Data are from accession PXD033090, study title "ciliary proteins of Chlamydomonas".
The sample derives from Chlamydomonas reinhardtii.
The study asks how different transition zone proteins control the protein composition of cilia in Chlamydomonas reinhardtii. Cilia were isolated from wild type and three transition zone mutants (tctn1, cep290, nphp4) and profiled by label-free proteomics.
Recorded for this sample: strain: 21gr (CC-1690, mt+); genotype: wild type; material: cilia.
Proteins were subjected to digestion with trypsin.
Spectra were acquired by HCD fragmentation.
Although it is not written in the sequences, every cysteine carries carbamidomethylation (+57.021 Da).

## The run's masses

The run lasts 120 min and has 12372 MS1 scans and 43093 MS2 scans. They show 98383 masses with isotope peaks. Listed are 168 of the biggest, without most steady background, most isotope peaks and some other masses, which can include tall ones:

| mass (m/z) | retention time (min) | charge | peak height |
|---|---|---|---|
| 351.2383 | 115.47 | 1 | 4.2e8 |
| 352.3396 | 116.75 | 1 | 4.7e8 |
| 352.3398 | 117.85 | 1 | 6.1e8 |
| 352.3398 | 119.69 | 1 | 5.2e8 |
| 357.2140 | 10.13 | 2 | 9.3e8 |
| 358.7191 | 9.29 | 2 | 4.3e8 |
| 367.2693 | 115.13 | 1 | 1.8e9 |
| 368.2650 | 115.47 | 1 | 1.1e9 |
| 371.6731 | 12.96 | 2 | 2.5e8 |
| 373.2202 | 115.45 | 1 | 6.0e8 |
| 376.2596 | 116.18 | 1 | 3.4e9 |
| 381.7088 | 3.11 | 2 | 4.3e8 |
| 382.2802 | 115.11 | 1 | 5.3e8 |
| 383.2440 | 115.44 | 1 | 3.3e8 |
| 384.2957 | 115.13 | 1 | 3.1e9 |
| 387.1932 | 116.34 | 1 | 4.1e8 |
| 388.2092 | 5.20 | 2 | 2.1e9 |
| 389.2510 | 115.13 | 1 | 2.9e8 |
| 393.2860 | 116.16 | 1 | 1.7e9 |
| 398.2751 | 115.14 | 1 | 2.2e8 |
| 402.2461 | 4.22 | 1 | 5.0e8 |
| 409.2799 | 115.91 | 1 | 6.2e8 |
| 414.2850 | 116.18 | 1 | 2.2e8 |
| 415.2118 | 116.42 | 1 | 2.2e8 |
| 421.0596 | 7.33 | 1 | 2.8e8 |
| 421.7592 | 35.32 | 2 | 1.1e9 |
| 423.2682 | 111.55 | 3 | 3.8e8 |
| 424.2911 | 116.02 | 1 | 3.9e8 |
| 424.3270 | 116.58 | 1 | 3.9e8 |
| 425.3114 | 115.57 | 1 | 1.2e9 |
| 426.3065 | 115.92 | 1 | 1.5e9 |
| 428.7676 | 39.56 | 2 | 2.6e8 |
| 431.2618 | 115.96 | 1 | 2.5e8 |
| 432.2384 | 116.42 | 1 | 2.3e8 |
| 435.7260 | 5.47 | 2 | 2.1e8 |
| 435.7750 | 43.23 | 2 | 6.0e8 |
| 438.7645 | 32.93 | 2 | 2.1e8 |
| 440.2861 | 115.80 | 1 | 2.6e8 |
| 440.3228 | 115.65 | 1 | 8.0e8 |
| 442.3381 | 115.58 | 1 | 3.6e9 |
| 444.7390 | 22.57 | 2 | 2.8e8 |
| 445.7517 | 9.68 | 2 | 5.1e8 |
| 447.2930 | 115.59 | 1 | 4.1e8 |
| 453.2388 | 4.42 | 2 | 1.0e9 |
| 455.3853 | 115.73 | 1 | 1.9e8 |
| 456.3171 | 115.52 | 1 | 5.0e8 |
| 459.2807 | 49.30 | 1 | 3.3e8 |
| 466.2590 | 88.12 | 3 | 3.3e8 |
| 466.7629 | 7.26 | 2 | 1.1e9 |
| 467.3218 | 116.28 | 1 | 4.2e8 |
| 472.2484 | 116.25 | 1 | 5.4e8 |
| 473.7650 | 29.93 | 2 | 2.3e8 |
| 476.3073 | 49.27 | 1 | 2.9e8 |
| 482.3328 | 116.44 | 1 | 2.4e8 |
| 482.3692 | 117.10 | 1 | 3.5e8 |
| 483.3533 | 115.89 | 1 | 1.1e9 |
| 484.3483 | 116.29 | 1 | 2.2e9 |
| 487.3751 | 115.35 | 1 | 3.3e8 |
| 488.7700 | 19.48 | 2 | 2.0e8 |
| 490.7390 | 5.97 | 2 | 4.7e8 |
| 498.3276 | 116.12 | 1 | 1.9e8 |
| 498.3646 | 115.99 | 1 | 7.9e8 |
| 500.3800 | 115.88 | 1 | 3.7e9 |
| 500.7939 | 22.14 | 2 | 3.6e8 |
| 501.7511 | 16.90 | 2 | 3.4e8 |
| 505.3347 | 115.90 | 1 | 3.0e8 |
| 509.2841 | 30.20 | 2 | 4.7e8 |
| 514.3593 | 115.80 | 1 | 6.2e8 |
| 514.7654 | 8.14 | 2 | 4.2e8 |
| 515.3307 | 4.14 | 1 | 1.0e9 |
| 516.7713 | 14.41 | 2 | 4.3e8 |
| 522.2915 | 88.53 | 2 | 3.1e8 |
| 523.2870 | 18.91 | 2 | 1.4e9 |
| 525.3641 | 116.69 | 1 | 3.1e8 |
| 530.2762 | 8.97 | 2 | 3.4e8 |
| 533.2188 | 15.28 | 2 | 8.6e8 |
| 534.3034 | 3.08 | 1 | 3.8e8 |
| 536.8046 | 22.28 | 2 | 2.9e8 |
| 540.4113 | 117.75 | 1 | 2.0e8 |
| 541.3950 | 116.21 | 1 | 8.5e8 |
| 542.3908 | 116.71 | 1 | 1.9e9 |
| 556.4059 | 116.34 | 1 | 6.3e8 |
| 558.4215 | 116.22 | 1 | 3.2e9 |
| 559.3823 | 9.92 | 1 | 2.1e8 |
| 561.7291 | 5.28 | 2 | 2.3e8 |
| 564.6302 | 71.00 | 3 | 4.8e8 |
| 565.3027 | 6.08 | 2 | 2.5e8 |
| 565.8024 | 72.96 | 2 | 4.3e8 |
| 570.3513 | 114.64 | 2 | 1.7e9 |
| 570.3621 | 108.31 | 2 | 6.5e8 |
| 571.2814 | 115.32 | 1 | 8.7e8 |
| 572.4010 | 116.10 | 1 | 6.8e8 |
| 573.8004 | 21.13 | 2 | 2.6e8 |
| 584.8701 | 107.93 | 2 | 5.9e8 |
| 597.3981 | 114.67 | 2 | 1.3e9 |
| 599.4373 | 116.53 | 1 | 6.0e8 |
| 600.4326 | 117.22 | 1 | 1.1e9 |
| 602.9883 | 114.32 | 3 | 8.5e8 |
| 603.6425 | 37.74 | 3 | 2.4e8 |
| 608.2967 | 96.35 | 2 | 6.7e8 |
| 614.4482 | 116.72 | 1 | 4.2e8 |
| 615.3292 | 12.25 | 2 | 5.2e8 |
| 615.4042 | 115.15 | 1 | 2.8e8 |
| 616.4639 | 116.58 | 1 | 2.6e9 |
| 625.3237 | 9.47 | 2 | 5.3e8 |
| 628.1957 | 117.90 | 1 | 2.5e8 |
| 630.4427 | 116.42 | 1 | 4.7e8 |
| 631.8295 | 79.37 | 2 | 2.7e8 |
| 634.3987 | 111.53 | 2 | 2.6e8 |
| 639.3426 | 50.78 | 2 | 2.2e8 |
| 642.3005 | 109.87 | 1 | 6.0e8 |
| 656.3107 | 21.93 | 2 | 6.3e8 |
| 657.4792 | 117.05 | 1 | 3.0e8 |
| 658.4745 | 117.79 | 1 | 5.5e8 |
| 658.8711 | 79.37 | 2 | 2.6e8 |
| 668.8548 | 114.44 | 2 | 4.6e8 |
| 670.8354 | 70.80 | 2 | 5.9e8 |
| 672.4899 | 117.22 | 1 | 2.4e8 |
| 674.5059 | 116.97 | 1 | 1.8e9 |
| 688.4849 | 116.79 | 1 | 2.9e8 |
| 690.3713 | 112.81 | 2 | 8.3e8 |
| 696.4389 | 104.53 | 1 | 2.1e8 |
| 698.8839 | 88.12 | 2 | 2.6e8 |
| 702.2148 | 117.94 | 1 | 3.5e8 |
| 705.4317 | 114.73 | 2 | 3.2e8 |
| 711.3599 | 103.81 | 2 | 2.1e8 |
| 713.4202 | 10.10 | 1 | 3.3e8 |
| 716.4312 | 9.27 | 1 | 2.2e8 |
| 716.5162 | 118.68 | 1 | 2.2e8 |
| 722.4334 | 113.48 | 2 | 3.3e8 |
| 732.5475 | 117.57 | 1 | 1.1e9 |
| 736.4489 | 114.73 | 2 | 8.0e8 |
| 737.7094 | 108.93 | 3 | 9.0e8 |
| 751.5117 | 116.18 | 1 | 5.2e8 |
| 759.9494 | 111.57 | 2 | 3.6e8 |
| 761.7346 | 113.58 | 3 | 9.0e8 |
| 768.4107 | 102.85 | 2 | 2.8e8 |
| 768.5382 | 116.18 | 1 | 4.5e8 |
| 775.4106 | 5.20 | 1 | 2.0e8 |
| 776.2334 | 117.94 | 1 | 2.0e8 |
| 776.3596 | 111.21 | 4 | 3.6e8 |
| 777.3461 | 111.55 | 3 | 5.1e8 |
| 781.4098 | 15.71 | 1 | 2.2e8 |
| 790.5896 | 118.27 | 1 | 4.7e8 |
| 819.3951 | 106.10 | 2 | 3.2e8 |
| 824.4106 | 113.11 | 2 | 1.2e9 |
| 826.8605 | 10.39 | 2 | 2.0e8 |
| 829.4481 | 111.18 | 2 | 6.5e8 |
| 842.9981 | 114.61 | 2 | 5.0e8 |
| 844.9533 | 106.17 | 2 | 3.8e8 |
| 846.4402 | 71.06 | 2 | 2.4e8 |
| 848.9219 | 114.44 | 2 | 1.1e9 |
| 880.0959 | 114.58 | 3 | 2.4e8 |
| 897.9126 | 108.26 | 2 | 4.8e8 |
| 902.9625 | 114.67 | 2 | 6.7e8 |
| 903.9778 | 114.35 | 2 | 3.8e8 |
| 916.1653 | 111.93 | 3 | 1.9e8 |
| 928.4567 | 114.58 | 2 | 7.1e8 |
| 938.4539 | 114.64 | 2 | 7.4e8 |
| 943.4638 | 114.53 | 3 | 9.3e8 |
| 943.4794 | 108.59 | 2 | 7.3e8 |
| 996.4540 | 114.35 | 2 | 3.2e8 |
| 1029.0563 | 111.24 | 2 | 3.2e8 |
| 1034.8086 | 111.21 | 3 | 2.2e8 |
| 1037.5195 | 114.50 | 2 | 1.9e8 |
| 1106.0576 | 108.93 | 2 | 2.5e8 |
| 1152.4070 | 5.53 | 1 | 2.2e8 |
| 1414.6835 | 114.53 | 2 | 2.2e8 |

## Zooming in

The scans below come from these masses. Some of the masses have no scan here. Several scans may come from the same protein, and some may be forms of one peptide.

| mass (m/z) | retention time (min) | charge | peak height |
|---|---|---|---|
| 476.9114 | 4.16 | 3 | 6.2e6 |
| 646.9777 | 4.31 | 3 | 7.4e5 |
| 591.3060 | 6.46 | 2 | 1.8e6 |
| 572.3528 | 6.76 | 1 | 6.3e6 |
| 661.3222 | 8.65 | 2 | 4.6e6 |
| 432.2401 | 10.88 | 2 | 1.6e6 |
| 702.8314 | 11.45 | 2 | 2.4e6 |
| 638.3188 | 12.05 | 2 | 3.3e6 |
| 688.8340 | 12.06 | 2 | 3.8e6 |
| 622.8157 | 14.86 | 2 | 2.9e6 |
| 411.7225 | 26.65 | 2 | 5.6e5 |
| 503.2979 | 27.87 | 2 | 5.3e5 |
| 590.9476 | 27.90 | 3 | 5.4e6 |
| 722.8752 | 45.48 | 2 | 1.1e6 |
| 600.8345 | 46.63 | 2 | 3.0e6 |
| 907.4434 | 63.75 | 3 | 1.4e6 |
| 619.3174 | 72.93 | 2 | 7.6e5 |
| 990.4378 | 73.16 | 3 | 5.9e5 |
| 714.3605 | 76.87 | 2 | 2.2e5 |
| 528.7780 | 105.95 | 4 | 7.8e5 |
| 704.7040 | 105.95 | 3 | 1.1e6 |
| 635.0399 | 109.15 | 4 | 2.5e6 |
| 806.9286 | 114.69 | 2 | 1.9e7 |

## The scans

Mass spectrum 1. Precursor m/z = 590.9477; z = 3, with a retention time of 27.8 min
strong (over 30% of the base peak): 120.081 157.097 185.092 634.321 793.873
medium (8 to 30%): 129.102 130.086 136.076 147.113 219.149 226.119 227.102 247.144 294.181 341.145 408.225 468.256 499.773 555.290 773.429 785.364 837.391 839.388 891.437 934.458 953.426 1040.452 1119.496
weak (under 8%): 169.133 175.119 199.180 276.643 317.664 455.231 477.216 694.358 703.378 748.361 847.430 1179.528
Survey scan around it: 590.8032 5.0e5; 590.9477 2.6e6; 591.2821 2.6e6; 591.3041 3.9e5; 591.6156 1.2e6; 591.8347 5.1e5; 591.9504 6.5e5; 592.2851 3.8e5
Matched peaks:
y1 +K: 147.113
y2 +F: 294.181
y3 +N: 408.225
y5 +PE: 634.321
y5^2: 317.664
y6 +N: 748.361
y9 +PCN: 1119.496
y13^2: 793.873
y14^2 +S: 837.391
b2 +PS: 185.092
y1-H2O: 129.102
y1-NH3: 130.086
y13-NH3^2: 785.364
a2: 157.097
int(PE): 227.102
int(NPE): 341.145
int(PVRD): 468.256
imm. F: 120.081
What it could be:
1. PSPVRDPCNNPENFK (prob. 90%)
Source protein: EF-hand domain-containing protein (CHLRE_10g466650v5, A8I1S7)

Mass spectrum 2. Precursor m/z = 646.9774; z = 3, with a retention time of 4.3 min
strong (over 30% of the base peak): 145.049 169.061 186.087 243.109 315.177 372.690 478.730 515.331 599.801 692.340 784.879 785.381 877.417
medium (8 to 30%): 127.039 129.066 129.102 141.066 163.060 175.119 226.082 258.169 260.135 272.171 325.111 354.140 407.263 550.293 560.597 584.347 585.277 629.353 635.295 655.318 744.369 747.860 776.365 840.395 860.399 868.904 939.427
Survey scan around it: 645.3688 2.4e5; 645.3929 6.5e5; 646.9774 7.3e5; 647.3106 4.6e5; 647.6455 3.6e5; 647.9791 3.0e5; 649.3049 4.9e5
Matched peaks: none
What it could be: not identified

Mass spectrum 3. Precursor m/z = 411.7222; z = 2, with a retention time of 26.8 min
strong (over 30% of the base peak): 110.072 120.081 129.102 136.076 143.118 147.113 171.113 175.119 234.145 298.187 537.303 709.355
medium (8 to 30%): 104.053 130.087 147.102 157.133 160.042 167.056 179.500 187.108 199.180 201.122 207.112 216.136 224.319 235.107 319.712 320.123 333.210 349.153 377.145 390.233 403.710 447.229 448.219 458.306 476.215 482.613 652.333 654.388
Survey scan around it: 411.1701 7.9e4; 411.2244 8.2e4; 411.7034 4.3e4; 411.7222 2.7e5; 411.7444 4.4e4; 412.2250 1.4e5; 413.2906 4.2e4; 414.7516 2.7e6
Matched peaks:
y1 +K: 147.113
y2 +S: 234.145
y3 +V: 333.210
y4 +G: 390.233
y5 +F: 537.303
y6 +D: 652.333
y7 +G: 709.355
b2 +LG: 171.113
y1-H2O: 129.102
y1-NH3: 130.087
y2-H2O: 216.136
y4-NH3^2: 187.108
a2: 143.118
int(GDF): 320.123
int(GDFG): 377.145
imm. F: 120.081
What it could be:
1. LGDFGVSK (prob. 99%)
Source protein: non-specific serine/threonine protein kinase (CHLRE_01g001800v5, A0A2K3E4Q7)

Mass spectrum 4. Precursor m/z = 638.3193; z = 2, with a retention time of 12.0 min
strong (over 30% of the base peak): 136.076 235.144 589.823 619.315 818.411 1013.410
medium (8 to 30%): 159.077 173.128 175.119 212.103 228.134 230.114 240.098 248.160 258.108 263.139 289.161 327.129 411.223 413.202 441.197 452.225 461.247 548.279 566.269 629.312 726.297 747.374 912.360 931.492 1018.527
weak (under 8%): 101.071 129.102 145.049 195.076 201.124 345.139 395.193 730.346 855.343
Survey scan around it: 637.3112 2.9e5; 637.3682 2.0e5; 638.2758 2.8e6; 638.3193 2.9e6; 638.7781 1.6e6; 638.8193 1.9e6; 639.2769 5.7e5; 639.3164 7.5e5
Matched peaks:
y1 +R: 175.119
y5: 461.247
y6 +S: 548.279
y7 +A: 619.315
y8 +Q: 747.374
y9 +A: 818.411
y10 +L: 931.492
y11 +S: 1018.527
b2 +QE: 258.108
b3 +S: 345.139
y8-NH3: 730.346
b2-H2O: 240.098
b3-H2O: 327.129
b4-NH3: 441.197
a1: 101.071
a2: 230.114
precursor-H2O^2: 629.312
What it could be:
1. QESLAQASGAASR (prob. 99%)
Source protein: Uncharacterized protein (CHLRE_16g682850v5, A0A2K3CUY1)
Further peaks fit a co-eluting peptide: YVTGECNYGGR, 2+, precursor 638.28. Ions: b2 263.139, y3 289.161, y4 452.225, y5 566.269, y6 726.297, y7 855.343, y8 912.360, y9 1013.410

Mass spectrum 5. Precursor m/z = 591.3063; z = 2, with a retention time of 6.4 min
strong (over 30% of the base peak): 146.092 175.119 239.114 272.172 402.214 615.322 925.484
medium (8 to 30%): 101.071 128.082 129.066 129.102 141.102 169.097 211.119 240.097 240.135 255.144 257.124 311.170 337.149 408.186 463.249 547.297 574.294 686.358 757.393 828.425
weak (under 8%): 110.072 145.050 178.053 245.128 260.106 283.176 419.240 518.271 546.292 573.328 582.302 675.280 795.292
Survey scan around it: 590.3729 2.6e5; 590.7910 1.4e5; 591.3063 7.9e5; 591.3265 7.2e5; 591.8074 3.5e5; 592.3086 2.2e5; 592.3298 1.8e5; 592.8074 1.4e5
Matched peaks:
y1 +R: 175.119
y6: 518.271
y7 +P: 615.322
y8 +A: 686.358
y9 +A: 757.393
y10 +A: 828.425
y11 +P: 925.484
y11^2: 463.249
b2 +QQ: 257.124
y2-NH3: 245.128
b2-H2O: 239.114
b2-NH3: 240.097
b3-NH3: 337.149
b4-NH3: 408.186
a1: 101.071
precursor-H2O^2: 582.302
int(AG): 129.066
int(PA-CO): 141.102
int(PA): 169.097
int(PAA): 240.135
int(PAAA): 311.170
What it could be:
1. QQPAAAPAAGGSR (prob. 99%)
Source protein: non-specific serine/threonine protein kinase (CHLRE_01g001800v5, A0A2K3E4Q7)

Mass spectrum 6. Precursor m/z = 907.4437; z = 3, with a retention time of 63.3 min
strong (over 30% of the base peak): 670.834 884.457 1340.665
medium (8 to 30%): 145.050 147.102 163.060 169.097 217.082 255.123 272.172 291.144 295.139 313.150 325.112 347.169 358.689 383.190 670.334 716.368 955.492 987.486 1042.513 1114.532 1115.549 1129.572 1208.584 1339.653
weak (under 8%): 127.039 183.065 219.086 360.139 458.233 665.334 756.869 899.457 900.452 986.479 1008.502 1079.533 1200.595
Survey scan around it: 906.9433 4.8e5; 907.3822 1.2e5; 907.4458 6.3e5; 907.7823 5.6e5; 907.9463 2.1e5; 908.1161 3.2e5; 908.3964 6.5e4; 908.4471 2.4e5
Matched peaks:
y8: 716.368
y8^2: 358.689
y10 +PA: 884.457
y11 +A: 955.492
y12 +S: 1042.513
y13 +S: 1129.572
y14 +A: 1200.595
y17^2 +PSQ: 756.869
b6: 665.334
b9 +TLE: 1008.502
b10 +A: 1079.533
b11 +E: 1208.584
int(PSQ-H2O): 295.139
int(PSQ): 313.150
What it could be:
1. AQHNTLTLEAEPSQASSAPAPASGAASR (prob. 90%)
Source protein: Uncharacterized protein (CHLRE_16g682850v5, A0A2K3CUY1)

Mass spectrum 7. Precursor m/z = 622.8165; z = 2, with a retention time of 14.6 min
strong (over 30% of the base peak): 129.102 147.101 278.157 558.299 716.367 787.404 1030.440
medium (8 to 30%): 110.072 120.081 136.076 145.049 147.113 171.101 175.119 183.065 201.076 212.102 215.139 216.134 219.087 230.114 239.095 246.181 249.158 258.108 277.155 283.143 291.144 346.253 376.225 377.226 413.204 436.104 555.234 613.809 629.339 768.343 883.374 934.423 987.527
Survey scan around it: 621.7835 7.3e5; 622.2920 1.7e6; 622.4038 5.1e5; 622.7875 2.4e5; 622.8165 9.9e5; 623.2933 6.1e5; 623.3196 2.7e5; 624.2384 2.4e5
Matched peaks:
y1 +R: 175.119
y6: 558.299
y7 +A: 629.339
y8 +S: 716.367
y9 +A: 787.404
y11 +SL: 987.527
b2 +QE: 258.108
a2: 230.114
precursor-H2O^2: 613.809
What it could be:
1. QESLASAPGAASR (prob. 99%)
Source protein: Uncharacterized protein (CHLRE_16g682850v5, A0A2K3CUY1)
Further peaks fit a co-eluting peptide: SKFDNVYGCR, 2+, precursor 623.29. Ions: b2 216.134, y4 555.234, y6 768.343, y7 883.374, y8 1030.440

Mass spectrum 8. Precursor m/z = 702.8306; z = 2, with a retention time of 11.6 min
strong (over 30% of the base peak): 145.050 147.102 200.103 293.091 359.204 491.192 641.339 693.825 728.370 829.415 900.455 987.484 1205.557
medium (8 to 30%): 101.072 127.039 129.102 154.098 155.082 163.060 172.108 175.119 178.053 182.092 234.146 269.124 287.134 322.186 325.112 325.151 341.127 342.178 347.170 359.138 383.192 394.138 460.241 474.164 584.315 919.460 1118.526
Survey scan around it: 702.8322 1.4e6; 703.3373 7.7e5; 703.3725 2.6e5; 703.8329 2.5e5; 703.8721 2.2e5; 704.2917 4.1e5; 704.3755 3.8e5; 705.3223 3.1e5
Matched peaks:
y1 +R: 175.119
y3 +PS: 359.204
y6 +PGA: 584.315
y7 +G: 641.339
y8 +S: 728.370
y9 +T: 829.415
y10 +A: 900.455
y11 +S: 987.484
y12 +M: 1118.526
y13 +S: 1205.557
b2 +QA: 200.103
b3 +S: 287.134
y3-NH3: 342.178
b2-H2O: 182.092
b3-H2O: 269.124
a1: 101.072
a2: 172.108
precursor-H2O^2: 693.825
int(GP): 155.082
What it could be:
1. QASMSATSGPGAPSR (prob. 99%)
Source protein: Uncharacterized protein (CHLRE_16g682850v5, A0A2K3CUY1)

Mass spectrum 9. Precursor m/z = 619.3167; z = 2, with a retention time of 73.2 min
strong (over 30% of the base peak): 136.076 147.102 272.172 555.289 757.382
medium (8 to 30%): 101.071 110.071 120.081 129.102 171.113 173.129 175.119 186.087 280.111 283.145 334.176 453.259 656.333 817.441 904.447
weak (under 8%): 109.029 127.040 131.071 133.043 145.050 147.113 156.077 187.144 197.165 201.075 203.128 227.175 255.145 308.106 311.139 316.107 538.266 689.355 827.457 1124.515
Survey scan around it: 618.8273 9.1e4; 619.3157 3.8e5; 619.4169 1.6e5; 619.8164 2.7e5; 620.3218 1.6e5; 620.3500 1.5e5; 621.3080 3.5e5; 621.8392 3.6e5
Matched peaks:
y1 +R: 175.119
y2 +P: 272.172
y5 +PGE: 555.289
y6 +T: 656.333
y7 +T: 757.382
y8 +F: 904.447
b2 +LG: 171.113
b3 +Y: 334.176
y2-NH3: 255.145
y5-NH3: 538.266
int(YF-CO): 283.145
int(YF): 311.139
imm. F: 120.081
imm. Y: 136.076
What it could be:
1. LGYFTTPGEPR (prob. 99%)
Source protein: Uncharacterized protein (CHLRE_16g682850v5, A0A2K3CUY1)

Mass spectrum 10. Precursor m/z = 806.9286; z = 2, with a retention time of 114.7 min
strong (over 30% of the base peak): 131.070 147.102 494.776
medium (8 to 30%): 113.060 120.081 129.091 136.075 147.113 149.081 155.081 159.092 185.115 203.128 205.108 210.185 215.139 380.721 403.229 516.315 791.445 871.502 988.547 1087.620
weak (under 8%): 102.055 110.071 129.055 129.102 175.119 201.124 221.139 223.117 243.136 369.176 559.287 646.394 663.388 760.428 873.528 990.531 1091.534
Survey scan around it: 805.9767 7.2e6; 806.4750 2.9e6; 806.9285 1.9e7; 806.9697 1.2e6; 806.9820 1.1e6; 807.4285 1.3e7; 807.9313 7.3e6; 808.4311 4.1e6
Matched peaks: none
What it could be: none found

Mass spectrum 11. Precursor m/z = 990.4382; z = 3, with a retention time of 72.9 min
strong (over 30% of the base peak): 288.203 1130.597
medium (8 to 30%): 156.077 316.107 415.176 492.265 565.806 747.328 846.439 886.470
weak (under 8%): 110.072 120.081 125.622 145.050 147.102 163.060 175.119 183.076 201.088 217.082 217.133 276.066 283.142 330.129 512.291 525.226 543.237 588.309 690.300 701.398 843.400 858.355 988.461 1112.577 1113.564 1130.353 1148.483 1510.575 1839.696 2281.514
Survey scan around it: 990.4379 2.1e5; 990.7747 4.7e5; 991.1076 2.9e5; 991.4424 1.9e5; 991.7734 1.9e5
Matched peaks: none
What it could be: unassigned

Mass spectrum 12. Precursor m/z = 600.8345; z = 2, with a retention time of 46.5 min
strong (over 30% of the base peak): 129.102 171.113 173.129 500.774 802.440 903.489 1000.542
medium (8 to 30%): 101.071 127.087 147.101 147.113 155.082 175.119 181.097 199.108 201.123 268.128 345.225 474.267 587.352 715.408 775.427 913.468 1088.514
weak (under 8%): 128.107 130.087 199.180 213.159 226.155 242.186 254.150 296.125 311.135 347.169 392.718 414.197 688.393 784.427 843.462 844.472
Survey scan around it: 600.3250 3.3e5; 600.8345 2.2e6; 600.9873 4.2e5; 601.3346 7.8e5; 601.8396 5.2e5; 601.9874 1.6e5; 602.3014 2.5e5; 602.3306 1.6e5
Matched peaks:
y1 +R: 175.119
y3 +AV: 345.225
y4 +E: 474.267
y5 +L: 587.352
y6 +Q: 715.408
y7 +S: 802.440
y8 +T: 903.489
y9 +P: 1000.542
y9^2: 500.774
b2 +TV: 201.123
y7-H2O: 784.427
y7-H2O^2: 392.718
a2: 173.129
int(AV): 171.113
int(PT-H2O): 181.097
int(PT): 199.108
int(PTSQ): 414.197
imm. Q: 101.071
What it could be:
1. TVPTSQLEAVR (prob. 99%)
Source protein: Uncharacterized protein (CHLRE_10g447050v5, A0A2K3DAY6)

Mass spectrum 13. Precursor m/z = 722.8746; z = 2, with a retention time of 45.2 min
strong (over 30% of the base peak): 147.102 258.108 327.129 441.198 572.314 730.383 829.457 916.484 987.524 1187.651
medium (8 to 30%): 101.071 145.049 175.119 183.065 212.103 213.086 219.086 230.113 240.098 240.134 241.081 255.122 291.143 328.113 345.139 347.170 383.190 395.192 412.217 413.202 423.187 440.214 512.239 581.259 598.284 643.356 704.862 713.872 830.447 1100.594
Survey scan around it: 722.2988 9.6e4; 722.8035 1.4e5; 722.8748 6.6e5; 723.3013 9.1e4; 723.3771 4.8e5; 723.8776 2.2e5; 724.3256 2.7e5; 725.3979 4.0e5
Matched peaks:
y1 +R: 175.119
y6: 572.314
y7 +A: 643.356
y8 +S: 730.383
y9 +V: 829.457
y10 +S: 916.484
y11 +A: 987.524
y12 +L: 1100.594
y13 +S: 1187.651
b2 +QE: 258.108
b3 +S: 345.139
b2-H2O: 240.098
b2-NH3: 241.081
b3-H2O: 327.129
b3-NH3: 328.113
b4-H2O: 440.214
b4-NH3: 441.198
b5-NH3: 512.239
b6-H2O: 598.284
a1: 101.071
a2: 230.113
precursor-H2O^2: 713.872
int(APA): 240.134
What it could be:
1. QESLASVSAPAAASR (prob. 99%)
Source protein: Uncharacterized protein (CHLRE_16g682850v5, A0A2K3CUY1)

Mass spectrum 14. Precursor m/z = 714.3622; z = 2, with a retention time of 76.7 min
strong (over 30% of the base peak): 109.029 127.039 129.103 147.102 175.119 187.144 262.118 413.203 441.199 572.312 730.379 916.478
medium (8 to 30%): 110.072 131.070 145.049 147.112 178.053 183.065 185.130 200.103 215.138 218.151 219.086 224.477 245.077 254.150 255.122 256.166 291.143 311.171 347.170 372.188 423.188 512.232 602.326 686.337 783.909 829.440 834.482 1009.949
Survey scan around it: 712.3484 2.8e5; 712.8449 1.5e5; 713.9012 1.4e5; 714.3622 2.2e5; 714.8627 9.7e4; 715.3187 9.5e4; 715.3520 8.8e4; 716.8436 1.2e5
Against scan 13, the neutral mass is about 17.02 Da lighter. The peaks in common include scan 13's y1, y6, y8, y9 and y10.
Matched peaks:
y1 +R: 175.119
y6: 572.312
y8 +SA: 730.379
y9 +V: 829.440
y10 +S: 916.478
b4: 441.199
b5 +A: 512.232
b4-H2O: 423.188
a4: 413.203
int(APAA): 311.171
What it could be:
1. [Gln->pyro-Glu]-QESLASVSAPAAASR (prob. 90%)
Source protein: Uncharacterized protein (CHLRE_16g682850v5, A0A2K3CUY1)

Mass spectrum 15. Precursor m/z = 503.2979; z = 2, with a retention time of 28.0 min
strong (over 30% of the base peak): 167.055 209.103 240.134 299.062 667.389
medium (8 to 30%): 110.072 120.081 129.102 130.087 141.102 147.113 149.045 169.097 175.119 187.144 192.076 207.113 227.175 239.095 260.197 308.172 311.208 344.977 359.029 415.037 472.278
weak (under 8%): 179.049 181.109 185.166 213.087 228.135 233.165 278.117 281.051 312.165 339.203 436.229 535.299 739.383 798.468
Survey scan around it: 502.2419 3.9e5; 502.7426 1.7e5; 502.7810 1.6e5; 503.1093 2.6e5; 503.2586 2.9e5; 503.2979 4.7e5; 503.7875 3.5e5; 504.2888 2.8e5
Matched peaks:
y1 +R: 175.119
y7: 667.389
b2 +PA: 169.097
b3 +A: 240.134
b4 +V: 339.203
y3-NH3: 312.165
a2: 141.102
a4: 311.208
What it could be:
1. PAAVPAVAPGR (prob. 60%)
Source protein: non-specific serine/threonine protein kinase (CHLRE_01g001800v5, A0A2K3E4Q7), if the peptide is right

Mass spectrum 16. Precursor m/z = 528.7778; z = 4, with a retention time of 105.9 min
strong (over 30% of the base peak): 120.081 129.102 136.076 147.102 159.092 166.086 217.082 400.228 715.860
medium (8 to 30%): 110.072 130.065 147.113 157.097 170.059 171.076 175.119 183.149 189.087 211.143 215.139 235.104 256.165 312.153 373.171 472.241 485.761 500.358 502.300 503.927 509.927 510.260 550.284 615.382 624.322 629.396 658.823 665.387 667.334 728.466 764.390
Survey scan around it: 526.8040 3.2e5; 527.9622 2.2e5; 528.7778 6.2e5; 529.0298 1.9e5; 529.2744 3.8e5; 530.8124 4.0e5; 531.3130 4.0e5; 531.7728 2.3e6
Matched peaks:
y1 +R: 175.119
y3 +PQ: 400.228
y5 +HK: 665.387
y8^2 +GFT: 485.761
y9^2 +E: 550.284
y11^2 +SF: 667.334
y12^2 +P: 715.860
y13^2 +P: 764.390
y13^3: 509.927
b2 +TD: 217.082
b4 +VG: 373.171
b5 +V: 472.241
y11-NH3^2: 658.823
a2: 189.087
int(VG-CO): 129.102
int(VG): 157.097
int(LP-CO): 183.149
int(LP): 211.143
int(VGV): 256.165
imm. H: 110.072
imm. F: 120.081
y13^3+i: 510.260
What it could be:
1. TDVGVLPPSFEGFTHKPQR (prob. 99%)
Source protein: Uncharacterized protein (CHLRE_16g682850v5, A0A2K3CUY1)

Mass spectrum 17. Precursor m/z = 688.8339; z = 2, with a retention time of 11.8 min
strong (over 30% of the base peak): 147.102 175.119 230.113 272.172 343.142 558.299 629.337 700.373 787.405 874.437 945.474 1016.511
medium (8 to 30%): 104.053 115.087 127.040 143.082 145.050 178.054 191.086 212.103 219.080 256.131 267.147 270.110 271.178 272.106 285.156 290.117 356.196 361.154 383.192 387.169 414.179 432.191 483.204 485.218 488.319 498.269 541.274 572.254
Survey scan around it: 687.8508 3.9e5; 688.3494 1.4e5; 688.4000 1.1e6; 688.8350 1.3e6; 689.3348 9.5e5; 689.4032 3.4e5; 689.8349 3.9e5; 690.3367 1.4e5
Matched peaks:
y1 +R: 175.119
y6: 558.299
y7 +A: 629.337
y8 +A: 700.373
y9 +S: 787.405
y10 +S: 874.437
y11 +A: 945.474
y12 +A: 1016.511
b2 +AA: 143.082
b3 +S: 230.113
b4 +M: 361.154
b5 +A: 432.191
y6-NH3: 541.274
b3-H2O: 212.103
b4-H2O: 343.142
b5-H2O: 414.179
b6-H2O: 485.218
b7-H2O: 572.254
a2: 115.087
int(SM-CO): 191.086
int(SM): 219.080
int(ASM-H2O): 272.106
int(ASM): 290.117
imm. M: 104.053
What it could be:
1. AASMAASSAAPGAASR (prob. 99%)
Source protein: Uncharacterized protein (CHLRE_16g682850v5, A0A2K3CUY1)

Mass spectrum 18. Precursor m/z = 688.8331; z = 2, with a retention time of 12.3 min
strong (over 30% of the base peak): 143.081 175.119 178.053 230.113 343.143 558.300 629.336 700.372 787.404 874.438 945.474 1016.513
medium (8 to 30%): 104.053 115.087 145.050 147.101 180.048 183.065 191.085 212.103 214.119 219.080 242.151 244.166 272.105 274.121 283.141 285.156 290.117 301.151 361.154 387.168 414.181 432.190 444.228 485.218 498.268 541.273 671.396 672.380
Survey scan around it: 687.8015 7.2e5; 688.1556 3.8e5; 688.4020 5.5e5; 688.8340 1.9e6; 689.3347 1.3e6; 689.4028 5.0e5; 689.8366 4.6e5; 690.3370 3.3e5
Same precursor as scan 17. Recurring here: that scan's y1, y6, y7, y8, y9, y10, y11 and y12.
Matched peaks:
y1 +R: 175.119
y6: 558.300
y7 +A: 629.336
y8 +A: 700.372
y9 +S: 787.404
y10 +S: 874.438
y11 +A: 945.474
y12 +A: 1016.513
b2 +AA: 143.081
b3 +S: 230.113
b4 +M: 361.154
b5 +A: 432.190
y6-NH3: 541.273
b3-H2O: 212.103
b4-H2O: 343.143
b5-H2O: 414.181
b6-H2O: 485.218
a2: 115.087
int(SM-CO): 191.085
int(SM): 219.080
int(ASM-H2O): 272.105
int(MAA): 274.121
int(ASM): 290.117
imm. M: 104.053
What it could be:
1. AASMAASSAAPGAASR (prob. 99%)
Source protein: Uncharacterized protein (CHLRE_16g682850v5, A0A2K3CUY1)

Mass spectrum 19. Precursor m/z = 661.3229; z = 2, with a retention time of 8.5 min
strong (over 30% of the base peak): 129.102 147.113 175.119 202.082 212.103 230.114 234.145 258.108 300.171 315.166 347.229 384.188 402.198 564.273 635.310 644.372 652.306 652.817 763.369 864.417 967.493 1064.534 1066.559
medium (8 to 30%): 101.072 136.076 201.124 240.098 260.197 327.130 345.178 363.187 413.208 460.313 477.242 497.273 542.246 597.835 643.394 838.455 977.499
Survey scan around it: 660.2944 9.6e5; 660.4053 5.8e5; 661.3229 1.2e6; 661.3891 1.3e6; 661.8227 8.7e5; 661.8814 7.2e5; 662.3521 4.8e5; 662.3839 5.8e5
Matched peaks:
y1 +R: 175.119
y5: 477.242
y6 +S: 564.273
y7 +A: 635.310
y8 +Q: 763.369
y9 +T: 864.417
y10 +L: 977.499
y11 +S: 1064.534
b2 +QE: 258.108
b2-H2O: 240.098
b3-H2O: 327.130
b5-NH3: 542.246
a1: 101.072
a2: 230.114
int(SL): 201.124
What it could be:
1. QESLTQASGSASR (prob. 99%)
Source protein: Uncharacterized protein (CHLRE_16g682850v5, A0A2K3CUY1)

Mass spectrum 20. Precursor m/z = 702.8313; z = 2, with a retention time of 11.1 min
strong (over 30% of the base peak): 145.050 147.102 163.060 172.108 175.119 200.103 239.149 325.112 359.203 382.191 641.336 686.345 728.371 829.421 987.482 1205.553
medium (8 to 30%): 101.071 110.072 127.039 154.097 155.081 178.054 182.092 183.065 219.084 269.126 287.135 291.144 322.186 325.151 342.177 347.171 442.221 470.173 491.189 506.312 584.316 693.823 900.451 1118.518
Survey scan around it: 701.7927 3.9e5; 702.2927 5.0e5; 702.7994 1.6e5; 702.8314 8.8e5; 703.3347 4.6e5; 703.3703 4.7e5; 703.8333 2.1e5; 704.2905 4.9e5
The same precursor as scan 8. Shared peaks include scan 8's y6, y7, y8, y9, y10, y11, y12 and y13.
Matched peaks:
y1 +R: 175.119
y3 +PS: 359.203
y6 +PGA: 584.316
y7 +G: 641.336
y8 +S: 728.371
y9 +T: 829.421
y10 +A: 900.451
y11 +S: 987.482
y12 +M: 1118.518
y13 +S: 1205.553
b2 +QA: 200.103
b3 +S: 287.135
y3-NH3: 342.177
y10-NH3^2: 442.221
b2-H2O: 182.092
b3-H2O: 269.126
a1: 101.071
a2: 172.108
precursor-H2O^2: 693.823
int(GP): 155.081
What it could be:
1. QASMSATSGPGAPSR (prob. 99%)
Source protein: Uncharacterized protein (CHLRE_16g682850v5, A0A2K3CUY1)

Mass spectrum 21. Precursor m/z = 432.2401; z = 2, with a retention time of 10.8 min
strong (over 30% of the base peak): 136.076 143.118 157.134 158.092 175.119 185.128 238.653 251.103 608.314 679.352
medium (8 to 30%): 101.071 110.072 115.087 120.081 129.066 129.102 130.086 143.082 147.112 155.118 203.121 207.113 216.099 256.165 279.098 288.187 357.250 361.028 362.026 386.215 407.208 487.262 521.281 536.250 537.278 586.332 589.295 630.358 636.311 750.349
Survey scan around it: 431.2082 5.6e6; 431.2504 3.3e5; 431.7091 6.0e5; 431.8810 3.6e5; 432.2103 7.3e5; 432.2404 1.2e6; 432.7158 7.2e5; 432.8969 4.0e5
Matched peaks:
y1 +R: 175.119
y4 +YQA: 537.278
y5 +A: 608.314
y6 +A: 679.352
b2 +AL: 185.128
b3 +A: 256.165
y1-NH3: 158.092
a2: 157.134
int(AA-CO): 115.087
int(AA): 143.082
imm. Q: 101.071
imm. Y: 136.076
What it could be:
1. ALAAYQAR (prob. 98%)
Source protein: Uncharacterized protein (CHLRE_16g682850v5, A0A2K3CUY1)

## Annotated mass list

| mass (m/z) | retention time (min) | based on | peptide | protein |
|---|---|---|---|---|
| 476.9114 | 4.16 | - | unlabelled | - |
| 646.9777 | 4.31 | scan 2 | unlabelled | - |
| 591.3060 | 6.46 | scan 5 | QQPAAAPAAGGSR | non-specific serine/threonine protein kinase (A0A2K3E4Q7) |
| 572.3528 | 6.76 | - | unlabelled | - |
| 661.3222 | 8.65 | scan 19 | QESLTQASGSASR | Uncharacterized protein (A0A2K3CUY1) |
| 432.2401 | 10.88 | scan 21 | ALAAYQAR | Uncharacterized protein (A0A2K3CUY1) |
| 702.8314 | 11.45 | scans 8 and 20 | QASMSATSGPGAPSR | Uncharacterized protein (A0A2K3CUY1) |
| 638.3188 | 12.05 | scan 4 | QESLAQASGAASR | Uncharacterized protein (A0A2K3CUY1) |
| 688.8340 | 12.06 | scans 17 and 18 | AASMAASSAAPGAASR | Uncharacterized protein (A0A2K3CUY1) |
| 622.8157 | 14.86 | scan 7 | QESLASAPGAASR | Uncharacterized protein (A0A2K3CUY1) |
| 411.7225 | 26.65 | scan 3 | LGDFGVSK | non-specific serine/threonine protein kinase (A0A2K3E4Q7) |
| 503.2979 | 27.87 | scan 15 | PAAVPAVAPGR (uncertain) | non-specific serine/threonine protein kinase (A0A2K3E4Q7), if the peptide is right |
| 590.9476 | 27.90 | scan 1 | PSPVRDPCNNPENFK | EF-hand domain-containing protein (A8I1S7) |
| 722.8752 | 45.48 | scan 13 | QESLASVSAPAAASR | Uncharacterized protein (A0A2K3CUY1) |
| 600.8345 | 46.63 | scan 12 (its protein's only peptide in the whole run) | TVPTSQLEAVR | Uncharacterized protein (A0A2K3DAY6) (rests on one peptide) |
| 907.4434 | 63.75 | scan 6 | AQHNTLTLEAEPSQASSAPAPASGAASR | Uncharacterized protein (A0A2K3CUY1) |
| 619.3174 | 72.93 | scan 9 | LGYFTTPGEPR | Uncharacterized protein (A0A2K3CUY1) |
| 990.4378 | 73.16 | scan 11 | unlabelled | - |
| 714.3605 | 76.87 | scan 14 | [Gln->pyro-Glu]-QESLASVSAPAAASR | Uncharacterized protein (A0A2K3CUY1) |
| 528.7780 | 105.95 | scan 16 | TDVGVLPPSFEGFTHKPQR | Uncharacterized protein (A0A2K3CUY1) |
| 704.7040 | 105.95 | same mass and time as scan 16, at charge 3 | TDVGVLPPSFEGFTHKPQR | Uncharacterized protein (A0A2K3CUY1) |
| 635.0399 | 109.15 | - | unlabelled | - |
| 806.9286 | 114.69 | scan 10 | unlabelled | - |

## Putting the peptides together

- Scans 3 and 5: 2 peptides of non-specific serine/threonine protein kinase (CHLRE_01g001800v5, A0A2K3E4Q7). These scans cover residues 144-151 and 686-698 of its 1003 residues. Scan 15 may belong here too.
- Scans 4, 6, 7, 8, 9, 13, 14, 16, 17, 18, 19, 20 and 21: 10 peptides of Uncharacterized protein (CHLRE_16g682850v5, A0A2K3CUY1). These scans cover residues 17-27, 170-177, 197-215, 444-471, 485-497, 515-545, 591-616 and 666-680 of its 864 residues.